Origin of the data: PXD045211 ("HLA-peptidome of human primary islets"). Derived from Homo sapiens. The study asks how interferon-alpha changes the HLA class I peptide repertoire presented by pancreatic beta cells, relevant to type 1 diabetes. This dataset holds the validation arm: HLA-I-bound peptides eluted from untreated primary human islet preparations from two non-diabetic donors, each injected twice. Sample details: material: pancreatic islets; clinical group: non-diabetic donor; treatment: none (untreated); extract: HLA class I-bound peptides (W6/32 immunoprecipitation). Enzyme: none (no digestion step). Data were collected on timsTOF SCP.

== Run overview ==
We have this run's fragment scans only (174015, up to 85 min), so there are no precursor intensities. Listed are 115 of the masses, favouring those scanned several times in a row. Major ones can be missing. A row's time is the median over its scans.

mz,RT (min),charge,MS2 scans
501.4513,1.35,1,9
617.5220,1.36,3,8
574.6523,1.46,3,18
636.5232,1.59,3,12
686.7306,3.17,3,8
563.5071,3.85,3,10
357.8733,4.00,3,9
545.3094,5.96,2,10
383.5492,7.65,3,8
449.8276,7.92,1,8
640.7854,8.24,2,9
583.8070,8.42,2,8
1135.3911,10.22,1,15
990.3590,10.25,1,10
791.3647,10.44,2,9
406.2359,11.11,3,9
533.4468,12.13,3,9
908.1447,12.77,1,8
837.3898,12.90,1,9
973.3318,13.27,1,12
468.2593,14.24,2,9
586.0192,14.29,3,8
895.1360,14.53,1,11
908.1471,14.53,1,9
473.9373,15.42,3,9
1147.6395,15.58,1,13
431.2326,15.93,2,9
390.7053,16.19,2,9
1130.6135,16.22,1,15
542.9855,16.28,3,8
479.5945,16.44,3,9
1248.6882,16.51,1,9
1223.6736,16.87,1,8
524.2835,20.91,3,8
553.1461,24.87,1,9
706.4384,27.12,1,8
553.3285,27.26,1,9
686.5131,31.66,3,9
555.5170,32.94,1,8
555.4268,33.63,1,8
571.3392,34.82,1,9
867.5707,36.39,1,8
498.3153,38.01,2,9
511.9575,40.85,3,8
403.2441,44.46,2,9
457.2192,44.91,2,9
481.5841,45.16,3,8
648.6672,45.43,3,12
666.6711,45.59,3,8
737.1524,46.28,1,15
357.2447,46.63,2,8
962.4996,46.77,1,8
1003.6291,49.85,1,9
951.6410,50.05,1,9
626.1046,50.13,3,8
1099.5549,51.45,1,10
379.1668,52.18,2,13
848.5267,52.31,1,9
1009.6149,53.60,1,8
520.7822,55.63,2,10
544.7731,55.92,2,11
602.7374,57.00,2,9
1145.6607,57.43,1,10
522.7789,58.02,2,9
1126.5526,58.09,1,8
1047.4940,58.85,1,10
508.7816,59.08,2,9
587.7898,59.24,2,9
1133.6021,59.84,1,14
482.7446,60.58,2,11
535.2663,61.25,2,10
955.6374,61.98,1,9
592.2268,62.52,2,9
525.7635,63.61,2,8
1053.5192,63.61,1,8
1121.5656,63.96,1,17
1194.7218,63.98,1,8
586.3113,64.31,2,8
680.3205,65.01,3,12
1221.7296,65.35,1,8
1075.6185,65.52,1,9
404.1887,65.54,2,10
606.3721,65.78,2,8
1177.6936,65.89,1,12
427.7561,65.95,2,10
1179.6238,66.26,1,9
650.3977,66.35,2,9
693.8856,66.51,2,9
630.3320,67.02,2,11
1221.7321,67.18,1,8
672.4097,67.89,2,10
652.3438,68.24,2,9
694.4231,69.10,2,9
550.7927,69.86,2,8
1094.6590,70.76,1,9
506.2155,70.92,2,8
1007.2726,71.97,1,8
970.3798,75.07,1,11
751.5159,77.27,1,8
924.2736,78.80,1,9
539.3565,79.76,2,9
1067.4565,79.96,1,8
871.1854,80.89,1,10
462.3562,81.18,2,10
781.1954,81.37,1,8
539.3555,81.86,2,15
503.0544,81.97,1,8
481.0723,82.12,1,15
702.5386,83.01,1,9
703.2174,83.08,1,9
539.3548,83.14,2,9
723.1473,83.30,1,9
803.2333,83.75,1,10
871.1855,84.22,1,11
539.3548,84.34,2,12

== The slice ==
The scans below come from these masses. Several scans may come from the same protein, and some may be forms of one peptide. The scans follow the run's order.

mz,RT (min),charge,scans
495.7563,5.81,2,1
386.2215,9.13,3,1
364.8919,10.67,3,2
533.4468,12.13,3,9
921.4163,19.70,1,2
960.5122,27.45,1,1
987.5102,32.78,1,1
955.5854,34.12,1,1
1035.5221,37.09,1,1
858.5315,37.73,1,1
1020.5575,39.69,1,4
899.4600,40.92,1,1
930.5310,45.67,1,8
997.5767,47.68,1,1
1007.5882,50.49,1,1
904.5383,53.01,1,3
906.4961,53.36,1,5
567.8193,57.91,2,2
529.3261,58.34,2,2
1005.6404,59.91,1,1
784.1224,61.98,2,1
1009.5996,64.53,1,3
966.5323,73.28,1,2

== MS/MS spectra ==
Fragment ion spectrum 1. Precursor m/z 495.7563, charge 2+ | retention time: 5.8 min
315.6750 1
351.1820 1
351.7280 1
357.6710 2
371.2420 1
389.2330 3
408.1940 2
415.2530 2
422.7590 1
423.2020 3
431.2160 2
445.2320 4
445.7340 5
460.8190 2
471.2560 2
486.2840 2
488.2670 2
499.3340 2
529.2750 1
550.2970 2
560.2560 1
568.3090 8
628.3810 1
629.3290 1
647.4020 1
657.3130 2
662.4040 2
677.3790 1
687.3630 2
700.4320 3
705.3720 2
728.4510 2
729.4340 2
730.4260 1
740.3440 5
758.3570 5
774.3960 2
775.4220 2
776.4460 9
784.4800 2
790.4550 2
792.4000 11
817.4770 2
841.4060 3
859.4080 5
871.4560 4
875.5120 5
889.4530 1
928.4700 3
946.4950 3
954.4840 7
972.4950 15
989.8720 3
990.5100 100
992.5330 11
Sequence: TPSHPHTTL (near certain)
Peak annotations: precursor (990.5100); y7 (792.4000); y5 (568.3090); b7 (758.3570); b8 (859.4080); b7-H2O (740.3440); y8-H2O (871.4560); y8++ (445.2320); b8-H2O (841.4060); b4 (423.2020); b6 (657.3130); y4 (471.2560); y7-H2O (774.3960); y5-H2O (550.2970); y6-H2O (687.3630); y6 (705.3720); y8 (889.4530)

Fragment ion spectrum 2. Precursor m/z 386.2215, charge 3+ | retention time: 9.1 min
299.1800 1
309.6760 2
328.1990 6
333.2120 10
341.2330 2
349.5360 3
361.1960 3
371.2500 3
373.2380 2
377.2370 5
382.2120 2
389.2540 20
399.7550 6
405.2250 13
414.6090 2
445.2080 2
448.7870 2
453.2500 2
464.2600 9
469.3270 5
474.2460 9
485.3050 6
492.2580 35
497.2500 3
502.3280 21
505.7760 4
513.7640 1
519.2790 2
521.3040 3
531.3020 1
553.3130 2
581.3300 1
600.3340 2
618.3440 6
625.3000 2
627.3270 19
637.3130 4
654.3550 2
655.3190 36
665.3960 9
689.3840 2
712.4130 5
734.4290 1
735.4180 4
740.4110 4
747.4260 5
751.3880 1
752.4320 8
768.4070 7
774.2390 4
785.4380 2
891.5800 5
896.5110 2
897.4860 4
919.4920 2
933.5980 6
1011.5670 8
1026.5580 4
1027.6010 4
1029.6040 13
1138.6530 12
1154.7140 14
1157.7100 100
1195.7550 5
Sequence: RTFSYIKNK (near certain)
Peak annotations: b5 (655.3190); b4 (492.2580); y4 (502.3280); y3 (389.2540); a5 (627.3270); b3 (405.2250); y5++ (333.2120); a4 (464.2600); y5 (665.3960); b4-H2O (474.2460); y6 (752.4320); b6 (768.4070); y4-NH3 (485.3050); a3 (377.2370); b5-H2O (637.3130); a6 (740.4110); y6-NH3 (735.4180); b8++ (505.7760); b8-NH3++ (497.2500); b7 (896.5110); y6-H2O (734.4290); b6-NH3 (751.3880)
Looks chimeric with: RLAKADGIVSK [z=3] - b3 (341.2330); b4 (469.3270); y6 (618.3440); y7 (689.3840); b7 (712.4130)

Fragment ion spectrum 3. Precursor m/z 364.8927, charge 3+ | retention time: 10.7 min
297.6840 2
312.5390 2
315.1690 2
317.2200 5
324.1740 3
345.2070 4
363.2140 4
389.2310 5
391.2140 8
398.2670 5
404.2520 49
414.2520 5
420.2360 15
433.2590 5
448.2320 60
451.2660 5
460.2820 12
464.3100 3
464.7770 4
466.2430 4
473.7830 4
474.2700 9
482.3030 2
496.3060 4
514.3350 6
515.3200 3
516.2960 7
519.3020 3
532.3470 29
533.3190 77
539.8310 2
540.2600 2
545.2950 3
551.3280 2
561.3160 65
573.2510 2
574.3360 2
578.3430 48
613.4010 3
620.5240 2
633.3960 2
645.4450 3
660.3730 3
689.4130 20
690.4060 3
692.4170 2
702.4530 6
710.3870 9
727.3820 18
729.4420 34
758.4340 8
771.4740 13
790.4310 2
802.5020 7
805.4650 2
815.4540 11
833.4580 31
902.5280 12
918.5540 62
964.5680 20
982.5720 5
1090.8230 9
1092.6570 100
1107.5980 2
Sequence: RAYGLKSGLK (near certain)
Peak annotations: precursor (1092.6570); a5 (533.3190); b5 (561.3160); y9-H2O (918.5540); b4 (448.2320); y4 (404.2520); b8 (833.4580); y5 (532.3470); b6 (689.4130); a4 (420.2360); b8-H2O (815.4540); b7-H2O (758.4340); b3 (391.2140); y5-H2O (514.3350); y7 (702.4530); y3 (317.2200); y8++ (433.2590); a3 (363.2140); b6++ (345.2070); b9-H2O++ (464.7770); b9++ (473.7830); y5-NH3 (515.3200); b6 isotope (690.4060); a8 (805.4650)

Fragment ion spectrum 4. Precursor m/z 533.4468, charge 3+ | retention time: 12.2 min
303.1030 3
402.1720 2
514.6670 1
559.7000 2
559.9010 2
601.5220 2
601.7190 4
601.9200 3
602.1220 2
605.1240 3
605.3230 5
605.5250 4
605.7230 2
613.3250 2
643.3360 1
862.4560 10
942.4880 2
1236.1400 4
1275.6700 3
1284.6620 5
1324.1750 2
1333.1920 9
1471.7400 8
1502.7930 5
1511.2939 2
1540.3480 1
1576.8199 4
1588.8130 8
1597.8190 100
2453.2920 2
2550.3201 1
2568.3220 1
Sequence: unidentified

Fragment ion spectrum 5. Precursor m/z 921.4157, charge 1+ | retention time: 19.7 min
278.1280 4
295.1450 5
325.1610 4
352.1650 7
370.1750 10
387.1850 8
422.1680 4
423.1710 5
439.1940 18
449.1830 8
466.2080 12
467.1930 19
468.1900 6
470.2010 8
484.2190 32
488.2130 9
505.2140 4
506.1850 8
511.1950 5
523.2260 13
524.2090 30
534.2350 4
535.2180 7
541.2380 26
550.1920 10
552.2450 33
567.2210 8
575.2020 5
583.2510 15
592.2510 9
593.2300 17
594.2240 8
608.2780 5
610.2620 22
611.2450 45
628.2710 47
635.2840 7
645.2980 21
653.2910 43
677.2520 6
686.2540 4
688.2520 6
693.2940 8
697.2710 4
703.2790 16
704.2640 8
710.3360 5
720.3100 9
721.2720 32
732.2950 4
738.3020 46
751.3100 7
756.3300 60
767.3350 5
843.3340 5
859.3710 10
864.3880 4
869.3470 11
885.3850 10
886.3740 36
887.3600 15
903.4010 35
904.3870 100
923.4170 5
Sequence: GPNTNGSQF (near certain)
Peak annotations: precursor-NH3 (904.3870); b8 (756.3300); b7 (628.2710); b7-NH3 (611.2450); y6 (653.2910); precursor-H2O (903.4010); y5 (552.2450); b5 (484.2190); b6-NH3 (524.2090); b6 (541.2380); b7-H2O (610.2620); b5-NH3 (467.1930); b6-H2O (523.2260); b5-H2O (466.2080); b4 (370.1750); y6-H2O (635.2840); y5-NH3 (535.2180); b4-H2O (352.1650); b5-NH3 isotope (468.1900); y7 (767.3350); y8 (864.3880); y5-H2O (534.2350)

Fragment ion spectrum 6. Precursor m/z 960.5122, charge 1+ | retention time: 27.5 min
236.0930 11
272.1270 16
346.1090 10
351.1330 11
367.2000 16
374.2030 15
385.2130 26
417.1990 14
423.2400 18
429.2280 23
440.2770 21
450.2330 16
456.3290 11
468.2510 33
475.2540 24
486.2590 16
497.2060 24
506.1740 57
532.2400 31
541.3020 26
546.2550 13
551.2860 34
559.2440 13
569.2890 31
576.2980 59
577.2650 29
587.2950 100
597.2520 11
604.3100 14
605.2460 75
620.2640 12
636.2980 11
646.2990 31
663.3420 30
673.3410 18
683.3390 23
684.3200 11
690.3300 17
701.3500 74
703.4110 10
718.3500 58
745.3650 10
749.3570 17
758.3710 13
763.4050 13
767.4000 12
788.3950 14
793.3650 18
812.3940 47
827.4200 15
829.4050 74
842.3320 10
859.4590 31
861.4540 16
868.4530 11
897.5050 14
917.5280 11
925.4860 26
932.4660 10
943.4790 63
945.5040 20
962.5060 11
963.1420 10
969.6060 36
Sequence: TPVSTTNQL (near certain)
Peak annotations: b6 (587.2950); b7 (701.3500); b8 (829.4050); precursor-NH3 (943.4790); y5 (576.2980); b8-NH3 (812.3940); b5-H2O (468.2510); b6-H2O (569.2890); y8 (859.4590); y6-NH3 (646.2990); y6 (663.3420); b4 (385.2130); y4 (475.2540); b7-H2O (683.3390); b4-H2O (367.2000); b5 (486.2590); y3 (374.2030); b7-NH3 (684.3200); y7-NH3 (745.3650)

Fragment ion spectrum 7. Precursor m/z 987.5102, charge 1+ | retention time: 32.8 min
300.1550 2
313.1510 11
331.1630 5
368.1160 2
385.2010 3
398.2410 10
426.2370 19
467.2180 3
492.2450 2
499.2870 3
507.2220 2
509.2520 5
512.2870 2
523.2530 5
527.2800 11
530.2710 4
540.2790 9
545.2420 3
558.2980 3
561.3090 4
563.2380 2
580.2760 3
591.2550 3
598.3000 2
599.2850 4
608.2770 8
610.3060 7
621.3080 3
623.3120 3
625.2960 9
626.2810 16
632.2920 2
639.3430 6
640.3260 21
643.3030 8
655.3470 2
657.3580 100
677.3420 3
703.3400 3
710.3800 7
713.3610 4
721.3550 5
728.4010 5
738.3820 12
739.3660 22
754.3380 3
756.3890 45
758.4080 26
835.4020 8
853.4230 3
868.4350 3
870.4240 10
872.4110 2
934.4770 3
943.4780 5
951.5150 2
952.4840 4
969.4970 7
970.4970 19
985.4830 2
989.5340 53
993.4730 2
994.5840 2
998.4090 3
Sequence: TQTPTNINV (near certain)
Peak annotations: y6 (657.3580); b7 (756.3890); y7 (758.4080); b7-NH3 (739.3660); y6-NH3 (640.3260); internal-PTNI (426.2370); precursor-NH3 (970.4970); b6-NH3 (626.2810); b7-H2O (738.3820); internal-PTN (313.1510); b8 (870.4240); b6-H2O (625.2960); internal-PTNIN (540.2790); b6 (643.3030); precursor-H2O (969.4970); y6-H2O (639.3430); a7 (728.4010); b3 (331.1630); b8-NH3 (853.4230); y8-H2O (868.4350); internal-TPT (300.1550)

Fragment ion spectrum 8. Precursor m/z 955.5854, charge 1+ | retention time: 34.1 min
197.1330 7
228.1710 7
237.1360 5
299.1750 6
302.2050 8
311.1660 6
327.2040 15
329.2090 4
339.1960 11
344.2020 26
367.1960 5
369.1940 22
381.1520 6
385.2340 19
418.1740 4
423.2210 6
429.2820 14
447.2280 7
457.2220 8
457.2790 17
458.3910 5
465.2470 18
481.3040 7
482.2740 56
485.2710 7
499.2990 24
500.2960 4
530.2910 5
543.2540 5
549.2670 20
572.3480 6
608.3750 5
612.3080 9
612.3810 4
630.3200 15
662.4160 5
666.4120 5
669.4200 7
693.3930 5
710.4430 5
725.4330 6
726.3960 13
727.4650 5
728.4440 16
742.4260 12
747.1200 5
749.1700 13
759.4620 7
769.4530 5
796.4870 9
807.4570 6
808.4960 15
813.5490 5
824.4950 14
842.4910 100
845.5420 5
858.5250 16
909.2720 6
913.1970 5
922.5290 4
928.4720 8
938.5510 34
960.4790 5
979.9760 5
Sequence: PVFLPRNL (near certain)
Peak annotations: y4-NH3 (482.2740); precursor-NH3 (938.5510); b3 (344.2020); y4 (499.2990); b4 (457.2790); y7 (858.5250); b7 (824.4950); y6-NH3 (742.4260); a7 (796.4870); y6 (759.4620); b2 (197.1330); b7-NH3 (807.4570); b6-NH3 (693.3930); b6 (710.4430); y5 (612.3810); y4 isotope (500.2960)

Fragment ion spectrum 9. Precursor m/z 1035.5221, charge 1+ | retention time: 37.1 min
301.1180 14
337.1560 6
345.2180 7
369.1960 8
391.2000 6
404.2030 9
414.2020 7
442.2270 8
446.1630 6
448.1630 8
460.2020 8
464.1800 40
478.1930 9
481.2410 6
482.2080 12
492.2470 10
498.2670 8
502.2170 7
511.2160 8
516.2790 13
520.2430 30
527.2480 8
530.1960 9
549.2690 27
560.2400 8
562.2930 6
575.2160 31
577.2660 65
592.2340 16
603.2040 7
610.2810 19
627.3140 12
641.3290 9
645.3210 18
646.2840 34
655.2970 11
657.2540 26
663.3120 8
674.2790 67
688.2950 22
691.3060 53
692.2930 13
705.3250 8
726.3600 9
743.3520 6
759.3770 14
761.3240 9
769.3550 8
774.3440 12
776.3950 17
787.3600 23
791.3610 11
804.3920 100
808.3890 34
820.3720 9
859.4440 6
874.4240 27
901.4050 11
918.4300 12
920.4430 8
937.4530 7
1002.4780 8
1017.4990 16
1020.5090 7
Sequence: VQYEGNINV (near certain)
Peak annotations: b7 (804.3920); b6-NH3 (674.2790); b5 (577.2660); b6 (691.3060); internal-YEGN (464.1800); y7 (808.3890); b4 (520.2430); a5 (549.2690); b7-NH3 (787.3600); y6 (645.3210); a7 (776.3950); precursor-H2O (1017.4990); internal-EGN (301.1180); y5 (516.2790); b8 (918.4300); y6-H2O (627.3140); y7-NH3 (791.3610); b8-NH3 (901.4050); a4 (492.2470); internal-QYEG (478.1930); a6 (663.3120); y4-NH3 (442.2270); b5-NH3 (560.2400); y3 (345.2180); internal-EGNI (414.2020); b3 (391.2000)

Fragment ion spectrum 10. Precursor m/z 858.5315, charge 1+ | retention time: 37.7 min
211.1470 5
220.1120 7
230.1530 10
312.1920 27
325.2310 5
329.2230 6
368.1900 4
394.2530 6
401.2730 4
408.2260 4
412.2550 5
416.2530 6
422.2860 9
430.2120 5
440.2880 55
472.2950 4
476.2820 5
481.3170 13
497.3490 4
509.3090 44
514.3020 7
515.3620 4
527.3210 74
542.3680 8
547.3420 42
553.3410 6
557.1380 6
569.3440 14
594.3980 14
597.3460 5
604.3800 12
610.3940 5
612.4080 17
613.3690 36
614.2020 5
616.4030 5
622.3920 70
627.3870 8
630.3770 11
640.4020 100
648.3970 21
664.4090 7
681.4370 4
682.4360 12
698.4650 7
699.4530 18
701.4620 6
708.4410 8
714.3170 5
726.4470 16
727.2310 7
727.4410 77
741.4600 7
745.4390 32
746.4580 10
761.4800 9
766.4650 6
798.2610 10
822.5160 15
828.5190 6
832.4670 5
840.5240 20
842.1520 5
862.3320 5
Sequence: PLTKSISL (near certain)
Peak annotations: b6 (640.4020); b7 (727.4410); b5 (527.3210); b6-H2O (622.3920); b4 (440.2880); b5-H2O (509.3090); y5 (547.3420); b3 (312.1920); y6 (648.3970); precursor-H2O (840.5240); a7 (699.4530); a6 (612.4080); y6-H2O (630.3770); internal-TK (230.1530); y7 (761.4800); b4-H2O (422.2860); internal-KSI (329.2230); internal-KSIS (416.2530); b2 (211.1470)

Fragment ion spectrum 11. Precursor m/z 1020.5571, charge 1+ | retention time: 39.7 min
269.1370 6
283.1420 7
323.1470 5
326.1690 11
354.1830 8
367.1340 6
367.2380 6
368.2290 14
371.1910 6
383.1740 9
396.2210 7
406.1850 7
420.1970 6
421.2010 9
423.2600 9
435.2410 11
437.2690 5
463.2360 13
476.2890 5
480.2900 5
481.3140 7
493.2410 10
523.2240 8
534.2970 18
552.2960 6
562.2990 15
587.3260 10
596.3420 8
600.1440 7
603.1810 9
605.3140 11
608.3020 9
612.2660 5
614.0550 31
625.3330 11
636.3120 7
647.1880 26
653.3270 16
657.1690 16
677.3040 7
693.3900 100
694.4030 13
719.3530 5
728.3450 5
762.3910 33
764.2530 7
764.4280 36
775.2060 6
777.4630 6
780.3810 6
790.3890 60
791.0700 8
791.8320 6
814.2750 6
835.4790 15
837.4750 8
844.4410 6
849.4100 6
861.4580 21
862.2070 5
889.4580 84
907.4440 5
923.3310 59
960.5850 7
Sequence: GQAAPDLHVL (near certain)
Peak annotations: y6 (693.3900); b9 (889.4580); b8 (790.3890); y7 (764.4280); a8 (762.3910); a9 (861.4580); b7 (653.3270); internal-PDLHV (562.2990); y8 (835.4790); y3 (368.2290); internal-PDLH (463.2360); y6 isotope (694.4030); a7 (625.3330); internal-PDL (326.1690); y5 (596.3420); b6-NH3 (523.2240); y4 (481.3140); b7-NH3 (636.3120)

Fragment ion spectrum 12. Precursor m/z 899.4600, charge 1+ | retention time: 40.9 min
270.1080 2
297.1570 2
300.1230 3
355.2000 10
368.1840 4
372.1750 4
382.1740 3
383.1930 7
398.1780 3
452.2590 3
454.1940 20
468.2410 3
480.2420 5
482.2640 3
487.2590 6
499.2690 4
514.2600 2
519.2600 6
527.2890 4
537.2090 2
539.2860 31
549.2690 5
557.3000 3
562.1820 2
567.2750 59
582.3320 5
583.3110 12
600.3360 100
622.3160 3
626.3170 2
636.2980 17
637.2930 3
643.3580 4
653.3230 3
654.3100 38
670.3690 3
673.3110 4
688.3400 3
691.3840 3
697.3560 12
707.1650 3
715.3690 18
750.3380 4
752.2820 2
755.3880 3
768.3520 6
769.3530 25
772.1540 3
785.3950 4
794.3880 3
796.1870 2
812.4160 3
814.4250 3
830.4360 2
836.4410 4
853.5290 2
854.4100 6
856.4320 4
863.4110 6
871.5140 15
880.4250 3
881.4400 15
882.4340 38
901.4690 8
Sequence: SPDPGLSNL (near certain)
Peak annotations: y6 (600.3360); b6 (567.2750); b7 (654.3100); a6 (539.2860); b5 (454.1940); y7 (715.3690); b7-H2O (636.2980); precursor-H2O (881.4400); y6-NH3 (583.3110); y7-H2O (697.3560); internal-PGLS (355.2000); internal-DPGL (383.1930); b8 (768.3520); b6-H2O (549.2690); internal-PDPGL (480.2420); b8-H2O (750.3380); y8 (812.4160); b3 (300.1230); b7-H2O isotope (637.2930); a7 (626.3170); internal-DPG (270.1080)

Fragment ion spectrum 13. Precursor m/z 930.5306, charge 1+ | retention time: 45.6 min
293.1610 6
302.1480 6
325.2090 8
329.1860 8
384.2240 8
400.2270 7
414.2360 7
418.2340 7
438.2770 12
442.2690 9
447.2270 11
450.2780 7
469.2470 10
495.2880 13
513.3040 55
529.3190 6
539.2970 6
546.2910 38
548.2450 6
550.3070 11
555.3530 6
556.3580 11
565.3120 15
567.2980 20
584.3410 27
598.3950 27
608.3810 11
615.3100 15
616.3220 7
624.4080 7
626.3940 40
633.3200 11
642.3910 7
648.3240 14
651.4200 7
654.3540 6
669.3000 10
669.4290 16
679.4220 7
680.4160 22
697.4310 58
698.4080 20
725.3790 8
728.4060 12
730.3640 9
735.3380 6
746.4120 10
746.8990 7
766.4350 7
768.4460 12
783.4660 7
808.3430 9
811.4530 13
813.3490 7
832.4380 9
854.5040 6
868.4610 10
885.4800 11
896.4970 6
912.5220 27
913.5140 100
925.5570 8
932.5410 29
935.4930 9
Sequence: ALLSAGLANT (near certain)
Peak annotations: precursor-NH3 (913.5140); b8 (697.4310); b6 (513.3040); b7 (626.3940); y6 (546.2910); precursor-H2O (912.5220); a7 (598.3950); a8 (669.4290); y7-H2O (615.3100); b6-H2O (495.2880); b5-H2O (438.2770); y8-H2O (728.4060); y7 (633.3200); b7-H2O (608.3810); y8 (746.4120); internal-LSAG (329.1860); y4 (418.2340); y4-H2O (400.2270); b8-H2O (679.4220); y7-H2O isotope (616.3220)

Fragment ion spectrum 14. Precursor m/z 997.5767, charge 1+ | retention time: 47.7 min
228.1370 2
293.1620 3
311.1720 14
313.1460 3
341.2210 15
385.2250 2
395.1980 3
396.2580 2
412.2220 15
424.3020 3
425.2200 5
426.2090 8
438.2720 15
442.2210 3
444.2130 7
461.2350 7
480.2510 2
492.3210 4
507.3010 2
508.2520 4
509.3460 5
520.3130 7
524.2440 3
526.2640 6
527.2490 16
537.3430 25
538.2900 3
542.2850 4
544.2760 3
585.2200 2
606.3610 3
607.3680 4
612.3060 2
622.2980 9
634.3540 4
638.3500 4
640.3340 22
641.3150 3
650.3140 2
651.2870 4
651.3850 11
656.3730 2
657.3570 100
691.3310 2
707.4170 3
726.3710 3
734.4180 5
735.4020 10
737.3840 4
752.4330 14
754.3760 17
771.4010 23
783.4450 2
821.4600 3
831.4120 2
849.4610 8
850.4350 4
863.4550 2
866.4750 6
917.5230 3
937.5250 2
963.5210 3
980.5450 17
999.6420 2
Sequence: ILNPVNTNL (near certain)
Peak annotations: y6 (657.3570); b5 (537.3430); y7 (771.4010); y6-NH3 (640.3340); precursor-NH3 (980.5450); y7-NH3 (754.3760); b4 (438.2720); internal-PVNT (412.2220); b3 (341.2210); internal-NPV (311.1720); b7 (752.4330); b6 (651.3850); b7-NH3 (735.4020); y4 (461.2350); b5-NH3 (520.3130); y4-NH3 (444.2130); internal-PVNTN (526.2640); b8 (866.4750); a5 (509.3460); internal-NPVN (425.2200); b7-H2O (734.4180); b6-NH3 (634.3540); y2-H2O (228.1370)

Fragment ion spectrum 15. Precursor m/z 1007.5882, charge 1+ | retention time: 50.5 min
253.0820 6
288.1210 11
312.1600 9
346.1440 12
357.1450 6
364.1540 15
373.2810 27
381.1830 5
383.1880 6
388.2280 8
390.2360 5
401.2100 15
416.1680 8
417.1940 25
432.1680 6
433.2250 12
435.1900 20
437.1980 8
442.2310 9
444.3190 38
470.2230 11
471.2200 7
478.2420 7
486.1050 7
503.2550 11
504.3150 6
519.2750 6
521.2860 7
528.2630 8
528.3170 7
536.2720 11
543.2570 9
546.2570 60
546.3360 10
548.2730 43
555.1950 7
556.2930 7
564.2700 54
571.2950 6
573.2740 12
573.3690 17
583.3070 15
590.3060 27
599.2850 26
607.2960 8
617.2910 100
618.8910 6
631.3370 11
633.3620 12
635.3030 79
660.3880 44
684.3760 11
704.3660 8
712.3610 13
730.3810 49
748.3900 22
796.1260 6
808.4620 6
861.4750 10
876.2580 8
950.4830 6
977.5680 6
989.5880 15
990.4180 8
Sequence: SIFSEALLK (likely); FSISEAIKL (long shot)
More than one sequence is compatible with the scan.
Peak annotations, assuming the first: b6-H2O (617.2910); b6 (635.3030); b5-H2O (546.2570); b5 (564.2700); b7-H2O (730.3810); y6 (660.3880); y4 (444.3190); y3 (373.2810); b7 (748.3900); internal-FSEA (435.1900); y5 (573.3690); precursor-H2O (989.5880); internal-SEAL (401.2100); internal-FSE (364.1540); internal-FSE-H2O (346.1440); a5 (536.2720); internal-SEA (288.1210); b8 (861.4750)

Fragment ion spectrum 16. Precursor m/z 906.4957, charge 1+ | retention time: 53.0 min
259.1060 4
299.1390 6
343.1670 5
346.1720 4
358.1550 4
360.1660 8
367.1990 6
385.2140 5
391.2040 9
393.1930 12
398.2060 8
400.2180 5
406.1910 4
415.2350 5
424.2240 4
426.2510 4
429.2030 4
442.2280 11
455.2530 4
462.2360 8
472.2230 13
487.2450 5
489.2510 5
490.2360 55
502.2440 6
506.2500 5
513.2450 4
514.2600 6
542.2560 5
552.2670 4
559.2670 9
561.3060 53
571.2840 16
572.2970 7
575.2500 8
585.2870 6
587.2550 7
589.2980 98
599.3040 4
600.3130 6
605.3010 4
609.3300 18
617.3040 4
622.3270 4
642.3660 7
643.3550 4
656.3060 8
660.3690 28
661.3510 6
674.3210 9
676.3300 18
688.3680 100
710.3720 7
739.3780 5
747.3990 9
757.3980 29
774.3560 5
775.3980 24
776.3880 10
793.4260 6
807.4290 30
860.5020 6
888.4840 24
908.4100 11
Sequence: VPTSGFVSL (near certain)
Peak annotations: b7 (688.3680); b6 (589.2980); internal-PTSGF (490.2360); a6 (561.3060); y8 (807.4290); b8-H2O (757.3980); a7 (660.3690); b8 (775.3980); precursor-H2O (888.4840); y6 (609.3300); b6-H2O (571.2840); b5 (442.2280); b8 isotope (776.3880); internal-SGFV (391.2040); a8 (747.3990); b6-H2O isotope (572.2970); y7 (710.3720); b4-H2O (367.1990); internal-PTSG (343.1670); b4 (385.2140); b5-H2O (424.2240)

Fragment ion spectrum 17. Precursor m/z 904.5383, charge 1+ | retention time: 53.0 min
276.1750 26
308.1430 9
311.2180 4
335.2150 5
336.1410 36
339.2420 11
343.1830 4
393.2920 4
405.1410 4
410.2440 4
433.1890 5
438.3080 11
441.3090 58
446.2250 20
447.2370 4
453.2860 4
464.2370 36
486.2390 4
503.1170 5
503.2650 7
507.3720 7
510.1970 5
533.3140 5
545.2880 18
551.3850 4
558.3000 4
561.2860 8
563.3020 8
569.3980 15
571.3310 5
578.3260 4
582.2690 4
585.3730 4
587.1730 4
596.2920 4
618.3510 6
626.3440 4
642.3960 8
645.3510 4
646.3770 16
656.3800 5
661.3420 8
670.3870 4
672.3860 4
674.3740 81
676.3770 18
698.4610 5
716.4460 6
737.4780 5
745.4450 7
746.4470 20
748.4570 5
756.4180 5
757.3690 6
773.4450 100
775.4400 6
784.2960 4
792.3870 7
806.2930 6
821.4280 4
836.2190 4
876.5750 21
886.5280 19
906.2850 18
Sequence: MGFKPLVL (near certain)
Peak annotations: b7 (773.4450); b6 (674.3740); y4 (441.3090); b3 (336.1410); b4 (464.2370); internal-FK (276.1750); b4-H2O (446.2250); precursor-H2O (886.5280); a6 (646.3770); y5 (569.3980); internal-KPL (339.2420); internal-KPLV (438.3080); a3 (308.1430); b5 (561.2860); a7 (745.4450); b6-H2O (656.3800); b7-NH3 (756.4180)

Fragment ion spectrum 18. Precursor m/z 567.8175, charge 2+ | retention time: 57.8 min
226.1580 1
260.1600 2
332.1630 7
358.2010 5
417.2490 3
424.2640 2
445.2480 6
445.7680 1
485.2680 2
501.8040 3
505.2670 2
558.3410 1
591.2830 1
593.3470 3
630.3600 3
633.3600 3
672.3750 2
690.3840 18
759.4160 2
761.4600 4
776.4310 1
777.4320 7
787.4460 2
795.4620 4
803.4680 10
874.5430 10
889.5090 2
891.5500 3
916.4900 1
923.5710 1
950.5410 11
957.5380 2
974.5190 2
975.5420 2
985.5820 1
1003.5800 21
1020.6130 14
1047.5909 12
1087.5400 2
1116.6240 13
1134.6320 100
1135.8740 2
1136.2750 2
Sequence: SPFLGKFPEL (near certain)
Peak annotations: precursor (1134.6320); y6 (690.3840); y9 (1047.5909); y8 (950.5410); y7 (803.4680); b3 (332.1630); b7 (777.4320); b4 (445.2480); y3 (358.2010); a4 (417.2490); b6 (630.3600); y5 (633.3600); y4 (505.2670); y6-H2O (672.3750); b7-H2O (759.4160)

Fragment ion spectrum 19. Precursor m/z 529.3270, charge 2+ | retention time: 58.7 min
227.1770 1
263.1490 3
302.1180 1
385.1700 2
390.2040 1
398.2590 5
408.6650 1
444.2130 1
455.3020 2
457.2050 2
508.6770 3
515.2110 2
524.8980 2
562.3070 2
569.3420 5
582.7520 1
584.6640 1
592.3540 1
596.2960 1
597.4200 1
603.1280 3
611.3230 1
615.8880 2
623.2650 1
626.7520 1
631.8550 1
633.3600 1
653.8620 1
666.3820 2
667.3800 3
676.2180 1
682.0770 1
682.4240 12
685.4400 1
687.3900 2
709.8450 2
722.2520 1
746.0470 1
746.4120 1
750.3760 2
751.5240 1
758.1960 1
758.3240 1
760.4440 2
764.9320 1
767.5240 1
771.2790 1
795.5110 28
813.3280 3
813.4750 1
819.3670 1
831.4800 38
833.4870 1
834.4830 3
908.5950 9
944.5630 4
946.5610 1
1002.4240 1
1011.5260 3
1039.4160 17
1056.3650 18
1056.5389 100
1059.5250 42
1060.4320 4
Sequence: ILADRILLM (near certain)
Peak annotations: y7 (831.4800); b7 (795.5110); b6 (682.4240); b8 (908.5950); b5 (569.3420); b7++ (398.2590); y8 (944.5630); y6 (760.4440); a7 (767.5240); b2 (227.1770); y7-H2O (813.4750)

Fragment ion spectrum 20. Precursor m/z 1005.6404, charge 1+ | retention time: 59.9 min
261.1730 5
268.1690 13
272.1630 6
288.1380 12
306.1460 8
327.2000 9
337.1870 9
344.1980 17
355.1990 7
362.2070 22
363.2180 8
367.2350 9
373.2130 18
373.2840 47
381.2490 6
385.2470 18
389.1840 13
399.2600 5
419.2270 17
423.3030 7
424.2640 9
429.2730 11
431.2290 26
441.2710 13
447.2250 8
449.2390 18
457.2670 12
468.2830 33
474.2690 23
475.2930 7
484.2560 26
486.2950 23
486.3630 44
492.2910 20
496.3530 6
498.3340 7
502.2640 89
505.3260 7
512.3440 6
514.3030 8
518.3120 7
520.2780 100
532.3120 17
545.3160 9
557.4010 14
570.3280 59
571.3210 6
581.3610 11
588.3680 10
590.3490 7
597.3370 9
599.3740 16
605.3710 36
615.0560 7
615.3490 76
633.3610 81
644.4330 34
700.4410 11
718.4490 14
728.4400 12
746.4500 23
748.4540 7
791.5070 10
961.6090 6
Sequence: TLFSALLIK (near certain)
Peak annotations: b5 (520.2780); b5-H2O (502.2640); b6 (633.3610); b6-H2O (615.3490); y3 (373.2840); y4 (486.3630); a6 (605.3710); y6 (644.4330); b4-H2O (431.2290); b7 (746.4500); b3 (362.2070); internal-SALL (385.2470); b4 (449.2390); internal-LFSA (419.2270); y5 (557.4010); a7 (718.4490); internal-FSA-H2O (288.1380); b7-H2O (728.4400); y7 (791.5070); internal-FSA (306.1460); internal-SAL (272.1630)

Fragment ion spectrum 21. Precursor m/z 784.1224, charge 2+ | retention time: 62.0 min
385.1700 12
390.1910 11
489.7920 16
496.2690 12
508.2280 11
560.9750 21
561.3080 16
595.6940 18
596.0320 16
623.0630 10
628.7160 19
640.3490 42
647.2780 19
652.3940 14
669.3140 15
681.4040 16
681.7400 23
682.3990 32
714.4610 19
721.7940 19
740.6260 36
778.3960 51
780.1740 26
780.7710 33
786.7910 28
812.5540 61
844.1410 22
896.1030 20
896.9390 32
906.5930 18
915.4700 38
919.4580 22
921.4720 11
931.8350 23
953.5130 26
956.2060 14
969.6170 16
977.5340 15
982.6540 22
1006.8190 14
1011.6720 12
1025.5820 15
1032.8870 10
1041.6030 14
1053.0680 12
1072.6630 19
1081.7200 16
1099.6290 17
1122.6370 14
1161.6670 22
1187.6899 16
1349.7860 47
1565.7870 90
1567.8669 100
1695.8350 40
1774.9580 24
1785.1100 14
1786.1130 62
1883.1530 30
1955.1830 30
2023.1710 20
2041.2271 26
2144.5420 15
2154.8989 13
Sequence: not identified

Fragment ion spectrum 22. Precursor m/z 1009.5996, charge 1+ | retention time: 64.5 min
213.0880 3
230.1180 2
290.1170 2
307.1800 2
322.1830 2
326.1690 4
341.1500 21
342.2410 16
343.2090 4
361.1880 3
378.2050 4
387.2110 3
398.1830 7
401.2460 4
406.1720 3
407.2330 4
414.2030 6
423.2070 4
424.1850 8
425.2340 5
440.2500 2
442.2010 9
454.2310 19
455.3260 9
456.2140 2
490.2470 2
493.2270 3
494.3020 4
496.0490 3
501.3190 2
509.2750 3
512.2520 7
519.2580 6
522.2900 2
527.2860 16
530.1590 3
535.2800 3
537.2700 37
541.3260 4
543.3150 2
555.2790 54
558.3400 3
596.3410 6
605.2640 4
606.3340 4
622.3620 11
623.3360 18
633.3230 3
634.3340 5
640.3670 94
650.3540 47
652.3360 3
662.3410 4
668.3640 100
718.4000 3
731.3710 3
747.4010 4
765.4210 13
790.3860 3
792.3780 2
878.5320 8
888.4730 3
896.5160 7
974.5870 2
Sequence: LPDQTLPIL (near certain)
Peak annotations: b6 (668.3640); a6 (640.3670); b5 (555.2790); b6-H2O (650.3540); b5-H2O (537.2700); internal-PDQ (341.1500); b4 (454.2310); y3 (342.2410); a5 (527.2860); b7 (765.4210); internal-PDQT (442.2010); y4 (455.3260); y8 (896.5160); b3 (326.1690); b7-H2O (747.4010); internal-PD (213.0880); internal-PDQTLP (652.3360); internal-QTLP (440.2500); internal-QT (230.1180)

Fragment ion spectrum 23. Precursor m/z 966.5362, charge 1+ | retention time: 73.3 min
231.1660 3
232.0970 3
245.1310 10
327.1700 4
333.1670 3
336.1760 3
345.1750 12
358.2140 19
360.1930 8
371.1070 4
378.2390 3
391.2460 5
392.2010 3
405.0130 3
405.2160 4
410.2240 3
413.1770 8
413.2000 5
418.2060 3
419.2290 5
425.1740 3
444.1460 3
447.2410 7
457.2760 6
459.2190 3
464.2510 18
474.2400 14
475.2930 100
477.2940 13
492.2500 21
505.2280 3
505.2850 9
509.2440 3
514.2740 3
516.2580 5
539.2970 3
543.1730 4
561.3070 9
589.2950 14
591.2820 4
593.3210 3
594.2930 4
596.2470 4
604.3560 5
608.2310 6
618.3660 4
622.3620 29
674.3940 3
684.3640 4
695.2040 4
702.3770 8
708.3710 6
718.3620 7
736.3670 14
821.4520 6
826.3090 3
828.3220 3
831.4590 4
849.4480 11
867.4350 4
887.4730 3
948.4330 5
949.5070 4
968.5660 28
Sequence: SSGLFPFLV (near certain)
Peak annotations: y4 (475.2930); y5 (622.3620); b5 (492.2500); internal-LFP (358.2140); a5 (464.2510); b7 (736.3670); b5-H2O (474.2400); b6 (589.2950); b4 (345.1750); b8 (849.4480); internal-FP (245.1310); a6 (561.3070); internal-LFPF (505.2850); b7-H2O (718.3620); a7 (708.3710); a8 (821.4520); y4-H2O (457.2760); internal-SGLF (405.2160); b8-H2O (831.4590); precursor-NH3 (949.5070); b4-H2O (327.1700); internal-FPF (392.2010); y2 (231.1660); y3 (378.2390); b3 (232.0970)

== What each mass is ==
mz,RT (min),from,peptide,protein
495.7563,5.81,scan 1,TPSHPHTTL,MUC6
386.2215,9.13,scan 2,RTFSYIKNK,AKAP13
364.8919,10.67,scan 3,RAYGLKSGLK,XRCC6
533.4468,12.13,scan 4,unknown,-
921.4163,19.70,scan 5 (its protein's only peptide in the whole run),GPNTNGSQF,PPIF (or a close relative) (rests on one peptide)
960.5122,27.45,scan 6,TPVSTTNQL,MUC6
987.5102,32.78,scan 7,TQTPTNINV,SLFN5
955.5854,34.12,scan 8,PVFLPRNL,SIN3A
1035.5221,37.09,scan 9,VQYEGNINV,SLFN5
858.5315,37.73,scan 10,PLTKSISL,AKAP13
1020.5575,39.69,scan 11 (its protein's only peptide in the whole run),GQAAPDLHVL,FBXO32 (rests on one peptide)
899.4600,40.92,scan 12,SPDPGLSNL,KIF13B
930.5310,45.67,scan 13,ALLSAGLANT,MUC6
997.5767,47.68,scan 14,ILNPVNTNL,KIF13B
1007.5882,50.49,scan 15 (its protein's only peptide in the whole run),SIFSEALLK (uncertain),"EHHADH, if the peptide is right (rests on one peptide)"
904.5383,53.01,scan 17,MGFKPLVL,XRCC6
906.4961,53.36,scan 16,VPTSGFVSL,MUC6
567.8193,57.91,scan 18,SPFLGKFPEL,SIN3A (or a close relative)
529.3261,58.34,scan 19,ILADRILLM,SEC23B (or a close relative)
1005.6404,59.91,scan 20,TLFSALLIK,XRCC6
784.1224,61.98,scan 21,unknown,-
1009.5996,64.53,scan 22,LPDQTLPIL,PUM1
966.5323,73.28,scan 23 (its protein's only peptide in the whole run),SSGLFPFLV,SLPI (rests on one peptide)

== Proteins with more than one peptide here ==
- Scans 1, 6, 13 and 16: 4 peptides of Mucin-6 (MUC6, Q6W4X9). These scans cover residues 13-22, 1828-1836, 2119-2127 and 2280-2288 of its 2439 residues.
- Scans 2 and 10: 2 peptides of A-kinase anchor protein 13 (AKAP13, Q12802). These scans cover residues 1684-1691 and 1747-1755 of its 2813 residues.
- Scans 3, 17 and 20: 3 peptides of X-ray repair cross-complementing protein 6 (XRCC6, P12956). These scans cover residues 348-355, 380-388 and 586-595 of its 609 residues.
- Scans 7 and 9: 2 peptides of Schlafen family member 5 (SLFN5, Q08AF3). These scans cover residues 141-149 and 162-170 of its 891 residues.
- Scans 8 and 18: 2 peptides of Paired amphipathic helix protein Sin3a (SIN3A, Q96ST3). These scans cover residues 505-514 and 1123-1130 of its 1273 residues. 1 of the peptides could also come from a close relative.
- Scans 12 and 14: 2 peptides of Kinesin-like protein KIF13B (KIF13B, Q9NQT8). These scans cover residues 36-44 and 1438-1446 of its 1826 residues.